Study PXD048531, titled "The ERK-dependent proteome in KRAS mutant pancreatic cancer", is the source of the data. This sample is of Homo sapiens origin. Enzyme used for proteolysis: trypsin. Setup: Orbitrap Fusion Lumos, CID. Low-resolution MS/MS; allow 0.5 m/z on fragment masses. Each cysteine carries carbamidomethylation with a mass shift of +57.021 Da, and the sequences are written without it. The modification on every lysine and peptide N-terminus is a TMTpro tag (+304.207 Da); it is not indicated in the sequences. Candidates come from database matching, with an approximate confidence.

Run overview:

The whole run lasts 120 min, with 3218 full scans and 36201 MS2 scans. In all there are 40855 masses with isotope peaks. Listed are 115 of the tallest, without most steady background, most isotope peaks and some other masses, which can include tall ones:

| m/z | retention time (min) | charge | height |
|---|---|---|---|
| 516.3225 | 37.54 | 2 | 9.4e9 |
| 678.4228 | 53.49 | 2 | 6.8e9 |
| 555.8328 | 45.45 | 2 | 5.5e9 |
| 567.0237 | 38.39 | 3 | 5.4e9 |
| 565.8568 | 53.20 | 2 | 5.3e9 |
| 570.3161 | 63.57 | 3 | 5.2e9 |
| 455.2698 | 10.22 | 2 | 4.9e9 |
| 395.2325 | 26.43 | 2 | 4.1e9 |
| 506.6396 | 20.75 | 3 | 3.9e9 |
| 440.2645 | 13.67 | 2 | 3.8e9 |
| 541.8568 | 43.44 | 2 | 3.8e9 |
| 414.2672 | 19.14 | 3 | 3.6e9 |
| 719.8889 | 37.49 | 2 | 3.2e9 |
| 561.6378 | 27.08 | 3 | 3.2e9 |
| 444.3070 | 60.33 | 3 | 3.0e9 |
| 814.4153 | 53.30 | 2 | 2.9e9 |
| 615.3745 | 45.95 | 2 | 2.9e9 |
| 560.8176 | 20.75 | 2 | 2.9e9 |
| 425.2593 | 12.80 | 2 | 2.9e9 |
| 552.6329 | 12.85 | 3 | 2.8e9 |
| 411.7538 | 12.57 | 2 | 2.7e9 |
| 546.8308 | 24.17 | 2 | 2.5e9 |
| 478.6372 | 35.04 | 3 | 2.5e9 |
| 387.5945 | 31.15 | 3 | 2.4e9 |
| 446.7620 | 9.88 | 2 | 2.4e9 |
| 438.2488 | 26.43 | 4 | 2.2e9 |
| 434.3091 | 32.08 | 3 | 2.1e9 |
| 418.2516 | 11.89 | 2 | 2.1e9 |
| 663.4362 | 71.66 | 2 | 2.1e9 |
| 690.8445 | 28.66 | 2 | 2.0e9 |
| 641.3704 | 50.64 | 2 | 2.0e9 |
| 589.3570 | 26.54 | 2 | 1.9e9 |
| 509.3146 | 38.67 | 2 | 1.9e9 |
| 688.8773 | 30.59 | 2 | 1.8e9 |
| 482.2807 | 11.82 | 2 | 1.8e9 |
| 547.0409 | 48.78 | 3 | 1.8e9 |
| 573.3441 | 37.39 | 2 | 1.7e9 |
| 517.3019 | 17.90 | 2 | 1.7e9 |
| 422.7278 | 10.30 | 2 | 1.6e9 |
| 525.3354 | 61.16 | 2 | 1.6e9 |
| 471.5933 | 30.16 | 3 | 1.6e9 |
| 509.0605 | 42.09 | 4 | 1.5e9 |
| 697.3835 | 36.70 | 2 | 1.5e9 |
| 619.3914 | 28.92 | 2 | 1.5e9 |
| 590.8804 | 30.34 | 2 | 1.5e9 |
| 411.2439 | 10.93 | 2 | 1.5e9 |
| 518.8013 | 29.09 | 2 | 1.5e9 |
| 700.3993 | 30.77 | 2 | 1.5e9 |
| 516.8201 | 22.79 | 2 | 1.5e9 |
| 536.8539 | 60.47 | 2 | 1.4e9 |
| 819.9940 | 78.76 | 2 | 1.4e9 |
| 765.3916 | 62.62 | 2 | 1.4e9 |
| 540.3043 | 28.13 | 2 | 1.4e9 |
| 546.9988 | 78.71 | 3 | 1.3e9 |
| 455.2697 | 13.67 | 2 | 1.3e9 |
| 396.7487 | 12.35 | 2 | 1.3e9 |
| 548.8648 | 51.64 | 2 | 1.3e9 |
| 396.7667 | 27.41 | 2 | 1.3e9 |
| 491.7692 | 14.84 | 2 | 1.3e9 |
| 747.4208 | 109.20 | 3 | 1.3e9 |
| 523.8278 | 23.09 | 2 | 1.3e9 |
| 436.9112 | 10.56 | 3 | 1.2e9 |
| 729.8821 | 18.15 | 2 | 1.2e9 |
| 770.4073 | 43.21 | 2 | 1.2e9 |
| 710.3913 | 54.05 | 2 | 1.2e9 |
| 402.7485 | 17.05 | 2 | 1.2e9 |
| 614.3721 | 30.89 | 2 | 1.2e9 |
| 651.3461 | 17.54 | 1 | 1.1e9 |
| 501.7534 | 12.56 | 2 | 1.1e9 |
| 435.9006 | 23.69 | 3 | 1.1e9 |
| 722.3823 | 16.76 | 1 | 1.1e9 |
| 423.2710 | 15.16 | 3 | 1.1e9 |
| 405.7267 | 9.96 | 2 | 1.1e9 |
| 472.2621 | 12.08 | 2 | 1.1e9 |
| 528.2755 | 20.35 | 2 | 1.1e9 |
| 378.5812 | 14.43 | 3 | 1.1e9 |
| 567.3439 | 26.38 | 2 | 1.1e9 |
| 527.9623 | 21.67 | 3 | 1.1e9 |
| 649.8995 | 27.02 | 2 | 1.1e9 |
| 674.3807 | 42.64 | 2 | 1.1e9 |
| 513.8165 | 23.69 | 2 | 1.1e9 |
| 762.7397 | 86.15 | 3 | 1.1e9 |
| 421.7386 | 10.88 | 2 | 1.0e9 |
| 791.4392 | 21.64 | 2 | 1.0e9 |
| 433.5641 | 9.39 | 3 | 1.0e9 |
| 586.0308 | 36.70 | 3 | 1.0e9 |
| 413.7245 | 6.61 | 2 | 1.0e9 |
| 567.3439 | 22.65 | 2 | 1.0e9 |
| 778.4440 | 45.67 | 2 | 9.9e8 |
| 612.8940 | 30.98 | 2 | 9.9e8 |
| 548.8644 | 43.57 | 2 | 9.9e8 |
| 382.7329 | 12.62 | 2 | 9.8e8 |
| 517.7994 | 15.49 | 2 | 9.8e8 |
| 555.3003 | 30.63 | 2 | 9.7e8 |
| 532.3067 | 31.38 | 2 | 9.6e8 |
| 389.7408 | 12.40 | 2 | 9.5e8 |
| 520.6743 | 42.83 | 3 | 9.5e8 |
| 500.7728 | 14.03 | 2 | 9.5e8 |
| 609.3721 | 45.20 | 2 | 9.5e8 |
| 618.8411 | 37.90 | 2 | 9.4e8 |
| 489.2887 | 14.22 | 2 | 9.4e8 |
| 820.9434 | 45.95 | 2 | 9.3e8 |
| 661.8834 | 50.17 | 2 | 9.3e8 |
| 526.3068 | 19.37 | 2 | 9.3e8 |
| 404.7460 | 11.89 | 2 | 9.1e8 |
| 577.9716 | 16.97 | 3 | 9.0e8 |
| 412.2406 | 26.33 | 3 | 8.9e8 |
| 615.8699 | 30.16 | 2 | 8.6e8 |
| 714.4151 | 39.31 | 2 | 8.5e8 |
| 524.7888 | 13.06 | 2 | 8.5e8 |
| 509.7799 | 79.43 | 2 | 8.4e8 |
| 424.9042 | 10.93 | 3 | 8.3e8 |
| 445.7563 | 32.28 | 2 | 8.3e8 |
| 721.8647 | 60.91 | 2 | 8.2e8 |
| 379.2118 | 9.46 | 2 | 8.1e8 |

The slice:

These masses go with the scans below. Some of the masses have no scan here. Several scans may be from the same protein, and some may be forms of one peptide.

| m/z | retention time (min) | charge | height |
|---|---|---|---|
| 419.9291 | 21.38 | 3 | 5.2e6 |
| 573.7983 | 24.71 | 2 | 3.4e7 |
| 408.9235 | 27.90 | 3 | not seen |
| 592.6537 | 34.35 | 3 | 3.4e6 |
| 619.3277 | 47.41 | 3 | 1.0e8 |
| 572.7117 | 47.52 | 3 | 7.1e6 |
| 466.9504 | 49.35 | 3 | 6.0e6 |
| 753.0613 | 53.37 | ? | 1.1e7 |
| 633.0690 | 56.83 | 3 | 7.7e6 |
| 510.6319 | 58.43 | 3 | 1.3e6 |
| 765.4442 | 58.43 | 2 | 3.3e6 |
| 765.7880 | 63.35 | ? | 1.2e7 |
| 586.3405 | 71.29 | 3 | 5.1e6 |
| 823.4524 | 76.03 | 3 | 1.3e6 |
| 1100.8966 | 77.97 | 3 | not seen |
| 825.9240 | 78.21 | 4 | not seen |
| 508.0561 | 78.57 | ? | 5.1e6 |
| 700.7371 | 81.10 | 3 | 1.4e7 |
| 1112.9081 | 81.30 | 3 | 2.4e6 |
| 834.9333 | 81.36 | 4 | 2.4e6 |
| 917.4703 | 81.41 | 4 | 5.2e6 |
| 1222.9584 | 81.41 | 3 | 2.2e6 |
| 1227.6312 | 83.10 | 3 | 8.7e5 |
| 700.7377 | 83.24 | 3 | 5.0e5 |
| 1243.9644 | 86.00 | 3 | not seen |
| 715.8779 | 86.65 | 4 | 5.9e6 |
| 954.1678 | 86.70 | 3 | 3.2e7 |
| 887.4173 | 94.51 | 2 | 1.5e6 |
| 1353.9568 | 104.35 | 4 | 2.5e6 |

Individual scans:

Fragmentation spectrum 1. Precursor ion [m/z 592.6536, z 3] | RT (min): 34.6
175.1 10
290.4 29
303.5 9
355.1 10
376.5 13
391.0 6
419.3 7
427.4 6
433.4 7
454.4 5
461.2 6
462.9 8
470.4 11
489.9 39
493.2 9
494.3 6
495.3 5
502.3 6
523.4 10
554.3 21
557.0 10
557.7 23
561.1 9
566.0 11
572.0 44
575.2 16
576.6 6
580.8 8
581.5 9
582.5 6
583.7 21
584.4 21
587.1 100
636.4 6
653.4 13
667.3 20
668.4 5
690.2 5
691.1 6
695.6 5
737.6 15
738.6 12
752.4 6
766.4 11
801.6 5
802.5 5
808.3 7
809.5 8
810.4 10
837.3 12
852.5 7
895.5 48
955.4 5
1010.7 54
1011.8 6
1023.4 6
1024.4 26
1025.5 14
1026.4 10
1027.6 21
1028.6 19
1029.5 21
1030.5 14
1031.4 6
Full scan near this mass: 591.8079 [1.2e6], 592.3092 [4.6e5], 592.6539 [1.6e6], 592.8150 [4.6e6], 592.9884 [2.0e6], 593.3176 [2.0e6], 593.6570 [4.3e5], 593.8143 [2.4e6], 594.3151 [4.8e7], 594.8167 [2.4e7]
Assigned peaks: 587.1 parent-H2O+++, 489.9 b7-H2O++, 583.7 y10++, 554.3 y4+, 667.3 y5+, 737.6 b11++, 376.5 b1+, 470.4 b6++, 523.4 b2+, 175.1 y1+, 462.9 y8++, 852.5 b5+, 419.3 y7++, 391.0 y6++, 801.6 b12++, 668.4 y5+ iso1
Hits: {"AFSQNSGLINHQR": "99%"}

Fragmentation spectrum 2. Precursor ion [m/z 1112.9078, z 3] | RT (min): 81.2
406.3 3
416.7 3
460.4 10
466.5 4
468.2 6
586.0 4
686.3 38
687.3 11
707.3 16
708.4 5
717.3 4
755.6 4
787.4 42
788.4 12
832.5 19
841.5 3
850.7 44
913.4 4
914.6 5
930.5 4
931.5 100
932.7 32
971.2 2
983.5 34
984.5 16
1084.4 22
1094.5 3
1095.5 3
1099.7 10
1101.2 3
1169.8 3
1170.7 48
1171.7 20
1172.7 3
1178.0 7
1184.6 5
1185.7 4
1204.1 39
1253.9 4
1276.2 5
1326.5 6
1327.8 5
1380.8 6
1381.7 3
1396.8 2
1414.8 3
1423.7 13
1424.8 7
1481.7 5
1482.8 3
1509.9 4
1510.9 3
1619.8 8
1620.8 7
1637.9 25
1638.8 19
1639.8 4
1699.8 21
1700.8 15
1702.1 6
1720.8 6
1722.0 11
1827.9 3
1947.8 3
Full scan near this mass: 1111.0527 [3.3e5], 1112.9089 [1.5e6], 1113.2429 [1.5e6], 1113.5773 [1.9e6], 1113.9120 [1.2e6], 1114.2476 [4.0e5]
Assigned peaks: 931.5 b6+, 1170.7 b9+, 850.7 y16++, 787.4 y7+, 1204.1 y23++, 686.3 y6+, 983.5 y9+, 932.7 b6+ iso1, 1637.9 b13+, 1084.4 y20++, 1699.8 y16+, 1171.7 b9+ iso1, 1638.8 b13+ iso1, 832.5 b5+, 984.5 y9+ iso1, 1700.8 y16+ iso1, 788.4 y7+ iso1, 687.3 y6+ iso1, 1099.7 b8+, 460.4 y4+, 1619.8 b13-H2O+, 1509.9 b12+, 1510.9 b12+ iso1, 406.3 b1+, 1414.8 y13+, 1094.5 y10-NH3+, 1827.9 y17+, 841.5 y16-H2O++, 1095.5 y10-NH3+ iso1, 971.2 y18++, 1396.8 b11+
Hits: {"TPETVVPAAPELQPSTSTDQPVTPEPTSR": "99%"}

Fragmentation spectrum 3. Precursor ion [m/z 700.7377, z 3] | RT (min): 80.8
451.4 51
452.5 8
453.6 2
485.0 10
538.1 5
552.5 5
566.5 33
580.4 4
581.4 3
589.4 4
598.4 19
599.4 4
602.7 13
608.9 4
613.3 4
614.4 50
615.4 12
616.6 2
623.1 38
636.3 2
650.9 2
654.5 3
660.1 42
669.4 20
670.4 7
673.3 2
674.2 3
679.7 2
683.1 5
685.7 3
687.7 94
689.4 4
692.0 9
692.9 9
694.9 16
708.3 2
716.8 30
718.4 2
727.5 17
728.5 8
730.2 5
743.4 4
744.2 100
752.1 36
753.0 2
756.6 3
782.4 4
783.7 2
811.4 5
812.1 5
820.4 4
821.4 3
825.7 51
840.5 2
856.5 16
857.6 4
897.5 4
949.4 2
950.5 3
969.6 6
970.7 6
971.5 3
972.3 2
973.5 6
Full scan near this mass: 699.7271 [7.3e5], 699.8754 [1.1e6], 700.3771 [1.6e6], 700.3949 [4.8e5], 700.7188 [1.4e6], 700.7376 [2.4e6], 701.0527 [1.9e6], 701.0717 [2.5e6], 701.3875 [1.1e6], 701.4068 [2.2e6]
Assigned peaks: 744.2 b10++, 687.7 b9++, 825.7 b11++, 451.4 y1+, 614.4 y2+, 623.1 b8++, 566.5 b7++ or y11+++, 727.5 y3+, 856.5 y4+, 694.9 parent-H2O+++, 615.4 y2+ iso1, 485.0 b6++, 728.5 y3+ iso1, 452.5 y1+ iso1, 969.6 y5+, 857.6 y4+ iso1, 654.5 b3+, 840.5 b5+
Hits: {"VLHGEQYLELYK": "99%"}

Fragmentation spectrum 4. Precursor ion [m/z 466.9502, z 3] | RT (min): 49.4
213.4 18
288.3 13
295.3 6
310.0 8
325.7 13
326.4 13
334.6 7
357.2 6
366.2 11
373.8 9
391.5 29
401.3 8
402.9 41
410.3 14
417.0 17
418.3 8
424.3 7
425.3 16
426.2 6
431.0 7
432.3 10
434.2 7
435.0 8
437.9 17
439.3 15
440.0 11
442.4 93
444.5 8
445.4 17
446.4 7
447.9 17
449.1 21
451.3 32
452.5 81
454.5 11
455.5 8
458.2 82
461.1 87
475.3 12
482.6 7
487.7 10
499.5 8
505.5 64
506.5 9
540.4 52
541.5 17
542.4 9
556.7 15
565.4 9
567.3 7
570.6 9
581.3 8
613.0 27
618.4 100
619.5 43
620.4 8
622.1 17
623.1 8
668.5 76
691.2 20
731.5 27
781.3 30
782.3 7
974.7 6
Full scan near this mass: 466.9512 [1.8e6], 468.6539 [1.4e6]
Assigned peaks: 618.4 b3+, 461.1 parent-H2O+++, 668.5 y5+, 505.5 b2+, 540.4 y4+, 619.5 b3+ iso1, 781.3 y6+, 391.5 y6++, 731.5 b4+, 613.0 b8++, 213.4 y3++, 447.9 y7++, 541.5 y4+ iso1, 425.3 y3+, 556.7 b7++, 288.3 y2+, 366.2 b4++, 506.5 b2+ iso1, 334.6 y5++, 782.3 y6+ iso1, 974.7 b6+, 426.2 y3+ iso1, 357.2 b4-H2O++
Hits: {"SILLQDHIR": "99%"}

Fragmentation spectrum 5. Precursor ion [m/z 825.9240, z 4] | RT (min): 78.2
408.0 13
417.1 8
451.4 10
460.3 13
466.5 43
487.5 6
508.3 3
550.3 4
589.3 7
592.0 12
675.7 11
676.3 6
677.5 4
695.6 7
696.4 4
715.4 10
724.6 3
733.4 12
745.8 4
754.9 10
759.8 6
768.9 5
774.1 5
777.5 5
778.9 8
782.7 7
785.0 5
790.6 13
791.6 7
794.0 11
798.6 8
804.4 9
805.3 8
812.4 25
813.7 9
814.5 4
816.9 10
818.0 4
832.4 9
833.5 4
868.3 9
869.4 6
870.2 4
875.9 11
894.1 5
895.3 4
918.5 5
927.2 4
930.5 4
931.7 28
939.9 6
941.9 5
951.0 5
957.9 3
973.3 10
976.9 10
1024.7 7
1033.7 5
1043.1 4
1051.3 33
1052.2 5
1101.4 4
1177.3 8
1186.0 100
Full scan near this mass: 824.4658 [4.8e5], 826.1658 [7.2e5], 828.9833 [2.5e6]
Assigned peaks: 1186.0 y23++, 466.5 b6++, 1051.3 y20++, 931.7 b6+, 460.3 y4+, 733.4 b4+, 973.3 y9+, 715.4 b4-H2O+, 832.4 b5+, 804.4 a5+, 589.3 y5+, 676.3 y6+, 777.5 y7+, 833.5 b5+ iso1
Hits: {"TPETVVPTAPELQASASTDQPVTSEPTSR": "90%"}

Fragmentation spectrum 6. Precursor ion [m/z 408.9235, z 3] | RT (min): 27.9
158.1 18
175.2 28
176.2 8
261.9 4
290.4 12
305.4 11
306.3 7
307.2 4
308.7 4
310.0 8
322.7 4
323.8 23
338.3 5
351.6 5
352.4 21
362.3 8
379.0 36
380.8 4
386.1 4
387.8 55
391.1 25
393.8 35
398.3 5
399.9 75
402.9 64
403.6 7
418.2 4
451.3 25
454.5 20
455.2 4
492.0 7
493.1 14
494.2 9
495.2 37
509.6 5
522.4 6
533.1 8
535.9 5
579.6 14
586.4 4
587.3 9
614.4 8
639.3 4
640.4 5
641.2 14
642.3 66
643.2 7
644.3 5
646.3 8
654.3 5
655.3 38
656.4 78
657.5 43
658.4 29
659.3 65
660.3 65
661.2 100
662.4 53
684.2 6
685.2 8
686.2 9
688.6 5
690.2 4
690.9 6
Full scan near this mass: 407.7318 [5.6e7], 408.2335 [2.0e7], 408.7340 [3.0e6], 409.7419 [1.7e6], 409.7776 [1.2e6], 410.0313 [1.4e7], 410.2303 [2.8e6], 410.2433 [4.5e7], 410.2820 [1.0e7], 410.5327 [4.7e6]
Assigned peaks: 402.9 parent-H2O+++, 387.8 b6++, 451.3 y1+, 323.8 b4++, 352.4 b5++, 579.6 y3+, 290.4 y3++, 533.1 b3+, 362.3 b1+, 646.3 b4+, 522.4 y2+
Hits: {"GGNIGAK": "90%"}

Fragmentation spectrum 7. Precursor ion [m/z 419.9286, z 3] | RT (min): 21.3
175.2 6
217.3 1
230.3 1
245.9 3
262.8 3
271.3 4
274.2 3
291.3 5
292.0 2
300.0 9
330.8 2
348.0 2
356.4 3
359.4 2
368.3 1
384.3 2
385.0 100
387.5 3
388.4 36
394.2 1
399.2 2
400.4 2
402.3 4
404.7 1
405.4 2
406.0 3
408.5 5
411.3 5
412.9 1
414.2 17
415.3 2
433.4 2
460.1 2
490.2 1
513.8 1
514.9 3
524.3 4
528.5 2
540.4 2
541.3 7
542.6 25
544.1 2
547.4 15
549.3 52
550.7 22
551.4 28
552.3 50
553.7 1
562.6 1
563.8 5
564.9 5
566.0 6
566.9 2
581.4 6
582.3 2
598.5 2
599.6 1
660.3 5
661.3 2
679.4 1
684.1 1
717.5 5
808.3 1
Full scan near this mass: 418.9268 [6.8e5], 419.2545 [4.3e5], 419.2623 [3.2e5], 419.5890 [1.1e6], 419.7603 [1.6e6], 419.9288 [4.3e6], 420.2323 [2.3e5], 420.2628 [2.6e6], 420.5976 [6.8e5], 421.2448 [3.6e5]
Assigned peaks: none
Hits: no peptide assigned

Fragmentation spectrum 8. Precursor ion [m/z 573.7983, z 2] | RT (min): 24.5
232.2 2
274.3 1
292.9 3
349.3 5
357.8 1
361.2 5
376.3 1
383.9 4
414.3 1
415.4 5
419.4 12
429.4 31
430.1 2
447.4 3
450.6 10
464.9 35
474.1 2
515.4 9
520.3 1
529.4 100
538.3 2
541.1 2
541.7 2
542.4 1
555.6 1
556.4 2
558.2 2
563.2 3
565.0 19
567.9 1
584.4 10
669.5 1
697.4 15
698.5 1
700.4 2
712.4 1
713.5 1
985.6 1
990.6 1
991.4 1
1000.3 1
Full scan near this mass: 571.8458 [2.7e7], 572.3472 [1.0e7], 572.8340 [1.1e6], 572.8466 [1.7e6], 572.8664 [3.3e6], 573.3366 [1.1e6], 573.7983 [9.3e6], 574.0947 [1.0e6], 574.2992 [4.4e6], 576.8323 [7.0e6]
Assigned peaks: 529.4 b7++, 464.9 b6++, 429.4 b2-H2O+ or b5++, 565.0 parent-H2O++, 697.4 b4+, 419.4 a2+, 584.4 b3+, 349.3 b4++, 563.2 y5+, 447.4 b2+, 556.4 a3+, 698.5 b4+ iso1
Hits: {"AAHLCAEA": "99%"}

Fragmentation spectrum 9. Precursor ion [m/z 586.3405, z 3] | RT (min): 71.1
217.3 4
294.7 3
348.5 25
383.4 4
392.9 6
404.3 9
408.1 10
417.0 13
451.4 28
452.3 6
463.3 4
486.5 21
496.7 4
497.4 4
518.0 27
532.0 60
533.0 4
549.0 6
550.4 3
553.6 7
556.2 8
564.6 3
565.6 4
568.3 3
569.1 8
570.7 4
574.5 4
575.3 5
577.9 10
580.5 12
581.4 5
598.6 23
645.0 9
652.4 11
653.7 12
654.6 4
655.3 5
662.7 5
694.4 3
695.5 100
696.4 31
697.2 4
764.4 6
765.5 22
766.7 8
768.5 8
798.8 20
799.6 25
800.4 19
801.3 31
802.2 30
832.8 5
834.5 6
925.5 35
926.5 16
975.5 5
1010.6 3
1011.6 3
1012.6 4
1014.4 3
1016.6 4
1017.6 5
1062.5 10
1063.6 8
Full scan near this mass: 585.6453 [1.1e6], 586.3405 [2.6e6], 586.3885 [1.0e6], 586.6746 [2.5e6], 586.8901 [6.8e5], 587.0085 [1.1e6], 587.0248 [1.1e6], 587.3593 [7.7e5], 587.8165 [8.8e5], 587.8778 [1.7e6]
Assigned peaks: 695.5 y3+, 532.0 b6++, 925.5 b5+, 696.4 y3+ iso1, 451.4 y1+, 348.5 y3++, 598.6 y2+, 765.5 b4+, 926.5 b5+ iso1, 417.0 y4++, 653.7 b8++, 652.4 b3+, 1062.5 b6+, 645.0 b8-H2O++, 766.7 b4+ iso1, 1063.6 b6+ iso1, 452.3 y1+ iso1, 975.5 y5-NH3+, 463.3 b5++, 383.4 b4++, 496.7 y5++
Hits: {"YLAICHPFK": "99%"}

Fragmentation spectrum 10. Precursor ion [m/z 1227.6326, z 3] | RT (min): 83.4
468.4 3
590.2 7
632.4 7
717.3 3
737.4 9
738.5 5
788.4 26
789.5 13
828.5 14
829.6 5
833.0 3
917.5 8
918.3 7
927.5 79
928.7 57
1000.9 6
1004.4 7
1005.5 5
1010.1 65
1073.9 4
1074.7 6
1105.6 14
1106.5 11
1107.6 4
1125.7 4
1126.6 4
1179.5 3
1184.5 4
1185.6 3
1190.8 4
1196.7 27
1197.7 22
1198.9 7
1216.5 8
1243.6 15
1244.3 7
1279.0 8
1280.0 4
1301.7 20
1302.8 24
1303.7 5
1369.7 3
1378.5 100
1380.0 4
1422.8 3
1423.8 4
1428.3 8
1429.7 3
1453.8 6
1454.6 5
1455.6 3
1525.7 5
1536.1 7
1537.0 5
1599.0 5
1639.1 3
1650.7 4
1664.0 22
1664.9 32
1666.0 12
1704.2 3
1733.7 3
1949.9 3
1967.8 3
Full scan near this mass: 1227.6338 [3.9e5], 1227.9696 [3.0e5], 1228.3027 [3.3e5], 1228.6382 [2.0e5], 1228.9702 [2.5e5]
Assigned peaks: 927.5 b6+, 1196.7 b9+, 788.4 y7+, 1197.7 b9+ iso1, 1664.0 b13+, 1301.7 y12+, 1243.6 y23++, 1105.6 y10+, 828.5 b5+, 789.5 y7+ iso1, 1106.5 y10+ iso1, 1279.0 y24++, 1004.4 y9+, 632.4 b3+, 590.2 y5+, 829.6 b5+ iso1, 1005.5 y9+ iso1, 1125.7 b8+, 1190.8 b20++, 1422.8 b11+, 1429.7 y13+
Hits: {"TPEPVVPTAPELQPSTSTDQPVTSEPTSQVTR": "90%"}

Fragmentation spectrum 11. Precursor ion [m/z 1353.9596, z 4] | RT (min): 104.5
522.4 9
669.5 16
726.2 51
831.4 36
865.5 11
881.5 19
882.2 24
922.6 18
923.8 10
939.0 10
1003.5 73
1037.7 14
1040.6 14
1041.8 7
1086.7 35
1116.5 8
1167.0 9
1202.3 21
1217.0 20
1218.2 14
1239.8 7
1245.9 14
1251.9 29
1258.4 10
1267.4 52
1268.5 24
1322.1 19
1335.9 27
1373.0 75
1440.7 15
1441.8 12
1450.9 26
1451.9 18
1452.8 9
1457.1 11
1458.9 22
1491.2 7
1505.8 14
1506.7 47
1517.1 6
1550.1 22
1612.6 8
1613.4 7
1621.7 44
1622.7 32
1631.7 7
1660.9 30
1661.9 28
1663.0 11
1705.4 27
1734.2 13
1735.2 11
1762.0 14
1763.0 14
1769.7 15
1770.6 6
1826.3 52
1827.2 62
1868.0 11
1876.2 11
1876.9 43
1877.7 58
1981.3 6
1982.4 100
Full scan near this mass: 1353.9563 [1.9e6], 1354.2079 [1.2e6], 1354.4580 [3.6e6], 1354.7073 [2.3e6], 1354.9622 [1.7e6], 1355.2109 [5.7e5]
Assigned peaks: none
Hits: no peptide assigned

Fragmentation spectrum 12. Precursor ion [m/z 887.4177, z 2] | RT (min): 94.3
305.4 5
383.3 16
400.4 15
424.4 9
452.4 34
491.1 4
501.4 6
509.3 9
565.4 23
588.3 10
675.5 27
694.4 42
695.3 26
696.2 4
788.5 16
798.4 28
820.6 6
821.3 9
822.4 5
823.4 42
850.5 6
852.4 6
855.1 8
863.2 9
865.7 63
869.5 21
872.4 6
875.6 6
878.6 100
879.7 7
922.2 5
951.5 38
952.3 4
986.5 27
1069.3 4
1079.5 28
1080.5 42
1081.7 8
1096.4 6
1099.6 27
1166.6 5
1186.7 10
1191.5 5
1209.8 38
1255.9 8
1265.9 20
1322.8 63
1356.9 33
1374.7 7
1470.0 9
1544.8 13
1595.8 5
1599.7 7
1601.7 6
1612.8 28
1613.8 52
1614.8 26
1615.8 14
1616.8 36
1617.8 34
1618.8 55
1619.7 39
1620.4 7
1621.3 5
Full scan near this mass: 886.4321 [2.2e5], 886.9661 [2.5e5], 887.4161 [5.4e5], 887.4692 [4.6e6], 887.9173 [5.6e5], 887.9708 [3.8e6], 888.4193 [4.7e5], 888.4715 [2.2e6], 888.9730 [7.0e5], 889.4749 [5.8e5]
Assigned peaks: 878.6 parent-H2O++, 1079.5 b7+, 1265.9 b9+, 588.3 b3-H2O+, 509.3 y4+, 852.4 b5+, 1595.8 b12+, 1166.6 b8+, 922.2 y8+, 1069.3 y9+, 491.1 y4-H2O+
Hits: {"EDGVFNISVDNTC": "99%"}

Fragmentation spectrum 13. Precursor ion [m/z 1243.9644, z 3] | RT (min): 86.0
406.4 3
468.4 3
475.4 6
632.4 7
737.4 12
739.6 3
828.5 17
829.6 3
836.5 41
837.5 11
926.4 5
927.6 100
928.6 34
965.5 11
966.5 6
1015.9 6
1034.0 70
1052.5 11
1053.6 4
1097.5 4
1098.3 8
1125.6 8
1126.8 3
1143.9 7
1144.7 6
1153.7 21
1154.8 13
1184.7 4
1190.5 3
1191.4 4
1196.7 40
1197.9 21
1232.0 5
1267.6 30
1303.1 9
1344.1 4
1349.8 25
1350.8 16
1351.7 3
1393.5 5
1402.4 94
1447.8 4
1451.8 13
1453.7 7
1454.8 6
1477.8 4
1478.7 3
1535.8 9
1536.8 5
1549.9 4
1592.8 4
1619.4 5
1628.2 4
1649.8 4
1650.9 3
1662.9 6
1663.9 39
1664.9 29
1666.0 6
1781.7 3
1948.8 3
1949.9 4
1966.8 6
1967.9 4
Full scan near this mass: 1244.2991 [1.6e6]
Assigned peaks: 927.6 b6+, 1402.4 y26++, 1034.0 y19++, 836.5 y7+, 1196.7 b9+, 1663.9 b13+, 928.6 b6+ iso1, 1267.6 y23++, 1664.9 b13+ iso1, 1349.8 y12+, 1153.7 y10+, 1197.9 b9+ iso1, 828.5 b5+, 1350.8 y12+ iso1, 1451.8 y27++, 965.5 y8+, 1052.5 y9+, 837.5 y7+ iso1, 1303.1 y24++, 1535.8 b12+, 1125.6 b8+, 632.4 b3+, 966.5 y8+ iso1, 1662.9 y31++, 1536.8 b12+ iso1, 1619.4 b28-H2O++, 1053.6 y9+ iso1, 1447.8 b25++, 1549.9 y29++, 406.4 b1+, 829.6 b5+ iso1, 1781.7 y16+
Hits: {"TPEPVVPTAPELQPSTSTDQ(+0.98)PVTSEPTYQATR": "55%", "TPEPVVPTAPELQ(+0.98)PSTSTDQPVTSEPTYQATR": "5%"}

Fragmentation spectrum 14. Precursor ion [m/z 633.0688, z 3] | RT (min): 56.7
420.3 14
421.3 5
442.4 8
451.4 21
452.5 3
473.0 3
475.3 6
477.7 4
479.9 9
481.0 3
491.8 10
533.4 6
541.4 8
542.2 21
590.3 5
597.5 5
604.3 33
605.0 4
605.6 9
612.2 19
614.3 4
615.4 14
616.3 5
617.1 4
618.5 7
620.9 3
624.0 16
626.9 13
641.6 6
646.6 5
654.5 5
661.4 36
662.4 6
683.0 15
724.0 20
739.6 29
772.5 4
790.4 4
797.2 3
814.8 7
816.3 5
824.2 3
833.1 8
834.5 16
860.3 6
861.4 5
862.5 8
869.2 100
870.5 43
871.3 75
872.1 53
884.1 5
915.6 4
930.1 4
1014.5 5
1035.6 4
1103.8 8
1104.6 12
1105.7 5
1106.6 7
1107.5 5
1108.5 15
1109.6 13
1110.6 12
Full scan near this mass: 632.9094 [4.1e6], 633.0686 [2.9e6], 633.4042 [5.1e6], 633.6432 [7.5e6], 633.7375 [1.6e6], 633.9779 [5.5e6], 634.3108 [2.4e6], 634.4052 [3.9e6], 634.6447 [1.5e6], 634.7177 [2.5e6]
Assigned peaks: 739.6 y8++, 451.4 y1+, 724.0 b8++, 683.0 y7++, 420.3 b1+, 491.8 y3++, 541.4 y4++, 533.4 b2+, 590.3 b3+, 816.3 b5+, 1014.5 b7+, 654.5 y6++, 421.3 b1+ iso1, 915.6 b6+, 452.5 y1+ iso1
Hits: {"DIGPEVVKK": "99%"}

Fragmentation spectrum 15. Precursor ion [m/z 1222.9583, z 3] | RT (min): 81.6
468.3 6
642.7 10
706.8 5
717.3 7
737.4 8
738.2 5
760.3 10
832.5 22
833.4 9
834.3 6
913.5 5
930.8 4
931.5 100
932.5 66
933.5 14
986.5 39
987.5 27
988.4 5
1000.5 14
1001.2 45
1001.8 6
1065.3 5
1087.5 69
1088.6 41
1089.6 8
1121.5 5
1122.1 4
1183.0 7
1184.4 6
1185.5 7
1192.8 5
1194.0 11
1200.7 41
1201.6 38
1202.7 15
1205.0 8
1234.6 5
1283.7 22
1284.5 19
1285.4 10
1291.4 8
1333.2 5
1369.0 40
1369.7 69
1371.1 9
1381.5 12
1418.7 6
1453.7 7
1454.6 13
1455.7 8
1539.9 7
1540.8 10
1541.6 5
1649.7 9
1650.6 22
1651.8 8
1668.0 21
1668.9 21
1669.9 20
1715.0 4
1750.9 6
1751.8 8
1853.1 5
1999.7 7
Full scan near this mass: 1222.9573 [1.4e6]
Assigned peaks: 931.5 b6+, 1087.5 y10+, 932.5 b6+ iso1, 1088.6 y10+ iso1, 1200.7 b9+, 1369.0 y26++, 986.5 y9+, 1201.6 b9+ iso1, 987.5 y9+ iso1, 1283.7 y12+, 832.5 b5+, 1668.0 b13+, 1668.9 b13+ iso1, 1000.5 y19++, 1454.6 b25++, 760.3 y7+, 833.4 b5+ iso1, 1185.5 y22++, 1539.9 b12+, 706.8 y13++, 1192.8 b20++, 913.5 b6-H2O+, 1715.0 y16+
Hits: {"TPETVVPTAPELQPSTSTDQPVTPEPTSQATR": "90%"}

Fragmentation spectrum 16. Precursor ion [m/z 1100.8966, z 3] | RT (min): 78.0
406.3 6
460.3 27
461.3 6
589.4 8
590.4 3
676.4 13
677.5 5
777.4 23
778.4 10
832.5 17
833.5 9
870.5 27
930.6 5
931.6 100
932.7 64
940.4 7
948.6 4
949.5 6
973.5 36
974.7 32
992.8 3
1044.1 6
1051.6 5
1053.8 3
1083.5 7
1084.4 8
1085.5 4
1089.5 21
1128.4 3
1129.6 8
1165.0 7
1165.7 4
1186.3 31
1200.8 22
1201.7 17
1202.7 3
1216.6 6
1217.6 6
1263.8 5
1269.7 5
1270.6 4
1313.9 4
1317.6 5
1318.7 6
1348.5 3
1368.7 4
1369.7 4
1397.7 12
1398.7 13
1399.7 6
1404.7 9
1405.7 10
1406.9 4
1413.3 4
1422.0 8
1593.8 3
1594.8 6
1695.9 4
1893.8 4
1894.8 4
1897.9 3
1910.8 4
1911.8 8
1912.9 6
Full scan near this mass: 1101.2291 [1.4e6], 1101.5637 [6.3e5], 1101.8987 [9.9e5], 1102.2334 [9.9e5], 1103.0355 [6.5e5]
Same neutral mass as scan 5, in a different charge state and at about the same time. The peaks in common include scan 5's b5+, b6+, y4+, y5+, y6+, y7+ and y9+.
Assigned peaks: 931.6 b6+, 932.7 b6+ iso1, 973.5 y9+, 870.5 b14++, 460.3 y4+, 777.4 y7+, 1200.8 b9+, 1201.7 b9+ iso1, 832.5 b5+, 676.4 y6+, 778.4 y7+ iso1, 833.5 b5+ iso1, 1404.7 y13+, 1129.6 b8+, 589.4 y5+, 1083.5 y10-H2O+, 1216.6 y11+, 1217.6 y11+ iso1, 461.3 y4+ iso1, 406.3 b1+, 1317.6 y12+, 677.5 y6+ iso1, 590.4 y5+ iso1, 992.8 b17++
Hits: {"TPETVVPTAPELQASASTDQPVTSEPTSR": "99%"}

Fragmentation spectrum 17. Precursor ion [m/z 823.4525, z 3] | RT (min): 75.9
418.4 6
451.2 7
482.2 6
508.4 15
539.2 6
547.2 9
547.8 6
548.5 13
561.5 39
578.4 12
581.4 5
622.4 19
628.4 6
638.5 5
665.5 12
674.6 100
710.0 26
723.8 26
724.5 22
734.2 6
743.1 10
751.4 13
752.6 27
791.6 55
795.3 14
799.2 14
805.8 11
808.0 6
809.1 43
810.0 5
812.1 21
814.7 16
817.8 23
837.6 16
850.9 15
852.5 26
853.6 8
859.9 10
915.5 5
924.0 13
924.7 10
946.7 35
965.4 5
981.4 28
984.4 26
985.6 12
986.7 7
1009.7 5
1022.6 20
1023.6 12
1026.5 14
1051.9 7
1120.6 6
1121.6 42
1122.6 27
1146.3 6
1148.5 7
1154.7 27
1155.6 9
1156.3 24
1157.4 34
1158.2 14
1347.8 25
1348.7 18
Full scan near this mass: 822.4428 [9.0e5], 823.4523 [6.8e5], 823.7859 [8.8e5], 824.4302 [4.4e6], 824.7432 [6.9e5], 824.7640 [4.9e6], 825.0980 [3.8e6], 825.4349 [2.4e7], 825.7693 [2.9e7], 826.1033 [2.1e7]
Assigned peaks: 674.6 y10++ or b9++, 809.1 b12++, 1121.6 y8+ or b7+, 561.5 y8++ or b7++, 981.4 b15++, 752.6 b11++, 723.8 b10++, 852.5 y5+, 984.4 b6+, 1347.8 y10+ or b9+, 817.8 parent-H2O+++, 1022.6 y7+, 622.4 y3+, 837.6 b5+, 508.4 y2+, 1026.5 y16++, 924.0 b14++, 751.4 y4+, 665.5 b9-H2O++ or y10-H2O++, 985.6 b6+ iso1, 1023.6 y7+ iso1, 743.1 y11++, 859.9 b13++, 853.6 y5+ iso1, 451.2 y1+, 418.4 b1+, 581.4 b2+, 1009.7 b16++, 638.5 b3+
Hits: {"LYGAQFHPEVGLTENGK": "99%"}

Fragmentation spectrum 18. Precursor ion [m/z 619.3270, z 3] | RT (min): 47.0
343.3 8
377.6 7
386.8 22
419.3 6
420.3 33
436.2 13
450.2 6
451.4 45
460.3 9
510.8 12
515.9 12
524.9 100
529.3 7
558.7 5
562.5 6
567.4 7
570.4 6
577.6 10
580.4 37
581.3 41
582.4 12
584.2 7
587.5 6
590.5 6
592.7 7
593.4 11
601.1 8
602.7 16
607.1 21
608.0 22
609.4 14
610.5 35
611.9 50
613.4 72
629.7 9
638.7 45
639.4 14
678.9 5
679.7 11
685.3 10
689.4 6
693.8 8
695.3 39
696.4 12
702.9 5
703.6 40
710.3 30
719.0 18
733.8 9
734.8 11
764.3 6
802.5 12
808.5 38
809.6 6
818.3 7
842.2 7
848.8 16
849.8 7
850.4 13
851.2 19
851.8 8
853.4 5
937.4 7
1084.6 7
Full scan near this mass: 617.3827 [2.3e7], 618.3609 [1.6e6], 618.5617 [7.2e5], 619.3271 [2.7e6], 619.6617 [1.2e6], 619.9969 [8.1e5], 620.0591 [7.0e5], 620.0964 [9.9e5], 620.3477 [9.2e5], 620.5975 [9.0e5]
Assigned peaks: 524.9 b6++, 613.4 parent-H2O+++, 638.7 b8++, 451.4 y1+, 581.3 b7++, 703.6 b9++, 695.3 y3+, 808.5 y4+, 580.4 y2+, 420.3 b1+, 386.8 b4++, 719.0 y9++, 515.9 b6-H2O++, 696.4 y3+ iso1, 577.6 y7-H2O++, 685.3 b3+, 460.3 b5++ or y5-H2O++, 343.3 b3++, 1084.6 y6+, 562.5 y2-H2O+, 809.6 y4+ iso1
Hits: {"DQHSFELDEK": "99%"}

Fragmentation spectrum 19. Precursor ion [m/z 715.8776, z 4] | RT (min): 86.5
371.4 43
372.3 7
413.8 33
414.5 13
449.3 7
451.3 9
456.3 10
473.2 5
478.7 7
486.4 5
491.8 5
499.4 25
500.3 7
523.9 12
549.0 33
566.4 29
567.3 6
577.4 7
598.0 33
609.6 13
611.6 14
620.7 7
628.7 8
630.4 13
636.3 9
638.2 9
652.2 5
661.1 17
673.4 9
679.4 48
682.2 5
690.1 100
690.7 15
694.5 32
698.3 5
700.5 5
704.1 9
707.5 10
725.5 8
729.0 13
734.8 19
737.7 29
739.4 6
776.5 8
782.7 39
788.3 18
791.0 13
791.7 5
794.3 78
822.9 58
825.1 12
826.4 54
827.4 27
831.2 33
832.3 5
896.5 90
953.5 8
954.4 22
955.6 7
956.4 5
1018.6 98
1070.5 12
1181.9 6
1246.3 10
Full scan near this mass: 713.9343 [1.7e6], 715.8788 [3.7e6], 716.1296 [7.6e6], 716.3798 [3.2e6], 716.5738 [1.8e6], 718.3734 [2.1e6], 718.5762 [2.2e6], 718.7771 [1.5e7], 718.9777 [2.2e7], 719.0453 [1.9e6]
Assigned peaks: 794.3 b13++, 822.9 b14++, 826.4 y7+, 371.4 y3+, 413.8 y7++, 694.5 y12++, 737.7 b12++, 827.4 y7+ iso1, 499.4 y4+, 609.6 y10++, 1070.5 y9+, 638.2 y11++, 673.4 b3+, 953.5 b16++, 500.3 y4+ iso1, 372.3 y3+ iso1, 620.7 b10++, 1181.9 b20++
Hits: {"VLRPPGGGSNFSLGFDEPTEQPVR": "99%"}

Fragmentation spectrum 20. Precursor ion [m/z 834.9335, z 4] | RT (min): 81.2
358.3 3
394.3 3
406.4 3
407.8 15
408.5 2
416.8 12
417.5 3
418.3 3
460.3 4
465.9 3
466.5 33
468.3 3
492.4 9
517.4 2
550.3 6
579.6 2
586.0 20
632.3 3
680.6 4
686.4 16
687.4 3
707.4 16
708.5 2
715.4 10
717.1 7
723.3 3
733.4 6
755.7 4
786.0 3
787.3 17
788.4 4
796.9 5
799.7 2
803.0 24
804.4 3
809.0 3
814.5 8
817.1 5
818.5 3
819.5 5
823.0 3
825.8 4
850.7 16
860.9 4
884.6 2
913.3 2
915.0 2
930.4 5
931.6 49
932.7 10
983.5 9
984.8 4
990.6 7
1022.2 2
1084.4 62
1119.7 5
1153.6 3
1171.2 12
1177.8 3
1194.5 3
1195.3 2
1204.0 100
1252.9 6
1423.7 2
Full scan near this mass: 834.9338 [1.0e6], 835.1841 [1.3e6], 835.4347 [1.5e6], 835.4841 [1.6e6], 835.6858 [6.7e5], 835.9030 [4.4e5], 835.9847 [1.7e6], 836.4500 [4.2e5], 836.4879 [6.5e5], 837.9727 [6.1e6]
The same neutral mass as scan 2, at another charge and at about the same time. Shared peaks include that scan's b6+, y4+, y6+, y7+, y9+, y16++, y20++ and y23++.
Assigned peaks: 1204.0 y23++, 1084.4 y20++, 931.6 b6+, 466.5 b6++, 586.0 b9++, 787.3 y7+, 686.4 y6+, 850.7 y16++, 416.8 b5++, 932.7 b6+ iso1, 715.4 b4-H2O+, 983.5 y9+, 492.4 y9++, 814.5 b5-H2O+, 733.4 b4+, 1119.7 y21++, 460.3 y4+, 788.4 y7+ iso1, 687.4 y6+ iso1, 406.4 b1+, 632.3 b3+, 394.3 y7++
Hits: {"TPETVVPAAPELQPSTSTDQPVTPEPTSR": "90%"}

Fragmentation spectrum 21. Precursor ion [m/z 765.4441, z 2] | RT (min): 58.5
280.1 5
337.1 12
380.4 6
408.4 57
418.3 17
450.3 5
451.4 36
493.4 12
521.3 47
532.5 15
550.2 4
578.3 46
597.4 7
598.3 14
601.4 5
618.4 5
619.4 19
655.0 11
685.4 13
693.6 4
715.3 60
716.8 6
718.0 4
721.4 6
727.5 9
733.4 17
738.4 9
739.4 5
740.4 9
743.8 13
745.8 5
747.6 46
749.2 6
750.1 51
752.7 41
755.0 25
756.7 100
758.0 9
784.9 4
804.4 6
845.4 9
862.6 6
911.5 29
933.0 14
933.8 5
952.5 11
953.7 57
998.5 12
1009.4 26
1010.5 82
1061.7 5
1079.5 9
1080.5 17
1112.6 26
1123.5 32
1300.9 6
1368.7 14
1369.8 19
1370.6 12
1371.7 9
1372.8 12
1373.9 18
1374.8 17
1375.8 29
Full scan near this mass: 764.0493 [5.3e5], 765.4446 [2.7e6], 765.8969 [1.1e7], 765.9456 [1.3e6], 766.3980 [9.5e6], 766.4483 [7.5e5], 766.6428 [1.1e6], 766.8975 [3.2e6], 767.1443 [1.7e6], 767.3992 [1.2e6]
Assigned peaks: 756.7 parent-H2O++, 451.4 y1+, 911.5 y5+, 1112.6 y7+, 619.4 b3+, 418.3 b1+, 532.5 b2+, 598.3 y2+, 685.4 y3+, 998.5 y6+, 1079.5 b7+, 845.4 b5+, 601.4 b3-H2O+, 1061.7 b7-H2O+
Hits: {"LNSPESFK": "99%"}

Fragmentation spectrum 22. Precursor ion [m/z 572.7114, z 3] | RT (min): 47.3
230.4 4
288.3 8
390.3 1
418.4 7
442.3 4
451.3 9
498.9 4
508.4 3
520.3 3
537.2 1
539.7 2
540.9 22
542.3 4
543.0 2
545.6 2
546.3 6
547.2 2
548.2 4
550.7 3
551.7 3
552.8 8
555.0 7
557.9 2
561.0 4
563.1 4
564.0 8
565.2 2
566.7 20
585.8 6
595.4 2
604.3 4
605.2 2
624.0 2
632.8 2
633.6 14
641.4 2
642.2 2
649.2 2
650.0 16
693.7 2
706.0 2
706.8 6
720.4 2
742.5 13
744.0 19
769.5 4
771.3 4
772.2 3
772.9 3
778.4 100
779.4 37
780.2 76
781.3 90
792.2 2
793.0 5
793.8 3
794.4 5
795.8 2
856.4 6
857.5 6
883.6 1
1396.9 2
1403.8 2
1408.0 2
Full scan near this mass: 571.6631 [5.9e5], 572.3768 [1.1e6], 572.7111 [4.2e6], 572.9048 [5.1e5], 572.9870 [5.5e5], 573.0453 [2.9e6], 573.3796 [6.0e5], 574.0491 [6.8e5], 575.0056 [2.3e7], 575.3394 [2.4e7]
Assigned peaks: 566.7 parent-H2O+++, 650.0 y6++, 633.6 b6++, 451.3 y1+, 418.4 b1+, 585.8 y5++, 546.3 b2+, 498.9 y3++, 442.3 y2++, 542.3 y4++, 720.4 b4+, 547.2 b2+ iso1
Hits: {"LQSSLKK": "90%"}

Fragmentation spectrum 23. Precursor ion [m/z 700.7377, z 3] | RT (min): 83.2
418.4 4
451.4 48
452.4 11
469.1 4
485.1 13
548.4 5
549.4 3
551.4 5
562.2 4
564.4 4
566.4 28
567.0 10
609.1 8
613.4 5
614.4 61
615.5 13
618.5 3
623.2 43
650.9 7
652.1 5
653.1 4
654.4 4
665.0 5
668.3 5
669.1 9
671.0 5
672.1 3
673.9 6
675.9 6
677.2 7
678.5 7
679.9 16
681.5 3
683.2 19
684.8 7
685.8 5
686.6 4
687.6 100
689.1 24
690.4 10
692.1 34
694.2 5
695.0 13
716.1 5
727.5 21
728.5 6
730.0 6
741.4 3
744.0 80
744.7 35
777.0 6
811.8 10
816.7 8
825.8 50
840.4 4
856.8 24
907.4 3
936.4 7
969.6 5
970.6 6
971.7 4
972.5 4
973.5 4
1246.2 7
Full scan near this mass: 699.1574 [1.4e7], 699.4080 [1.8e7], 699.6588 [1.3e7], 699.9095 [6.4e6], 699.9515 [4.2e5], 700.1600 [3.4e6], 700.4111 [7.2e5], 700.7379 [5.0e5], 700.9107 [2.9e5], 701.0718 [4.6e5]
Same precursor as scan 3, but 2 min later. The peaks in common include scan 3's b9++, b10++, b11++, y1+, y2+, y3+, y4+ and y5+.
Assigned peaks: 687.6 b9++, 744.0 b10++, 614.4 y2+, 825.8 b11++, 451.4 y1+, 623.2 b8++, 566.4 b7++ or y11+++, 856.8 y4+, 727.5 y3+, 695.0 parent-H2O+++, 485.1 b6++, 615.5 y2+ iso1, 452.4 y1+ iso1, 567.0 y6++, 728.5 y3+ iso1, 969.6 y5+, 654.4 b3+, 840.4 b5+
Hits: {"VLHGEQYLELYK": "99%"}

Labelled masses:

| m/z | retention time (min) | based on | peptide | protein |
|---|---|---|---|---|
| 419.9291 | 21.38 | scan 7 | unknown | - |
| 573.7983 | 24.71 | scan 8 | AAHLCAEA | PA2G4 |
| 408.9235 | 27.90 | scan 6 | GGNIGAK | HSD17B4 |
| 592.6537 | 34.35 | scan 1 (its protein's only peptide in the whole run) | AFSQNSGLINHQR | ZNF24 (rests on one peptide) |
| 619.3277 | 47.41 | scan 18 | DQHSFELDEK | ATL3 |
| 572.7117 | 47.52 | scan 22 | LQSSLKK | BTF3L4 |
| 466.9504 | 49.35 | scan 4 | SILLQDHIR | ATL3 |
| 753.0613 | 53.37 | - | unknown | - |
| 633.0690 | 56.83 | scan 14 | DIGPEVVKK | HSD17B4 |
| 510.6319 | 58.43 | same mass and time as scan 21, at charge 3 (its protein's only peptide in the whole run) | LNSPESFK | PTCD2 (rests on one peptide) |
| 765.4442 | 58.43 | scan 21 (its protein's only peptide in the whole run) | LNSPESFK | PTCD2 (rests on one peptide) |
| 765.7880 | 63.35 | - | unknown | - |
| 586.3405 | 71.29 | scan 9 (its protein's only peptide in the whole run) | YLAICHPFK | NTSR1 (rests on one peptide) |
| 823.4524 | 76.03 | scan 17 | LYGAQFHPEVGLTENGK | GMPS |
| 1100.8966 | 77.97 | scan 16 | TPETVVPTAPELQASASTDQPVTSEPTSR | MDC1 |
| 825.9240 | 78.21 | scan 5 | TPETVVPTAPELQASASTDQPVTSEPTSR | MDC1 |
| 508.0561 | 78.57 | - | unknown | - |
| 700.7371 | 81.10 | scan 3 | VLHGEQYLELYK | HSD17B4 |
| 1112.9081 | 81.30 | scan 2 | TPETVVPAAPELQPSTSTDQPVTPEPTSR | MDC1 |
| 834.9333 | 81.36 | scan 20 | TPETVVPAAPELQPSTSTDQPVTPEPTSR | MDC1 |
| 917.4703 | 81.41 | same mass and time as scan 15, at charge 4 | TPETVVPTAPELQPSTSTDQPVTPEPTSQATR | MDC1 |
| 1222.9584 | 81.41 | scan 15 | TPETVVPTAPELQPSTSTDQPVTPEPTSQATR | MDC1 |
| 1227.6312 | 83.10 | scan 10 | TPEPVVPTAPELQPSTSTDQPVTSEPTSQVTR | MDC1 |
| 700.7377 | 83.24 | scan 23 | VLHGEQYLELYK | HSD17B4 |
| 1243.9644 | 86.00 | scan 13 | TPEPVVPTAPELQPSTSTDQ(+0.98)PVTSEPTYQATR (uncertain) | MDC1, if the peptide is right |
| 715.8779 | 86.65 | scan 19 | VLRPPGGGSNFSLGFDEPTEQPVR | JPT1 |
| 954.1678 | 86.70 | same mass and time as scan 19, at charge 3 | VLRPPGGGSNFSLGFDEPTEQPVR | JPT1 |
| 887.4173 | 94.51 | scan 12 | EDGVFNISVDNTC | GMPS |
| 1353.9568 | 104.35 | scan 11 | unknown | - |

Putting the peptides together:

- Scans 2, 5, 10, 15, 16 and 20: 4 peptides of Mediator of DNA damage checkpoint protein 1 (MDC1, Q14676). These scans cover residues 1157-1188, 1444-1475, 1485-1513 and 1526-1554 of its 2089 residues. Scan 13 may belong here too.
- Scans 3, 6, 14 and 23: 3 peptides of Peroxisomal multifunctional enzyme type 2 (HSD17B4, P51659). These scans cover residues 404-415, 637-645 and 657-663 of its 736 residues.
- Scans 4 and 18: 2 peptides of Atlastin-3 (ATL3, Q6DD88). These scans cover residues 35-44 and 48-56 of its 541 residues.
- Scans 12 and 17: 2 peptides of GMP synthase [glutamine-hydrolyzing] (GMPS, P49915). These scans cover residues 125-137 and 184-200 of its 693 residues.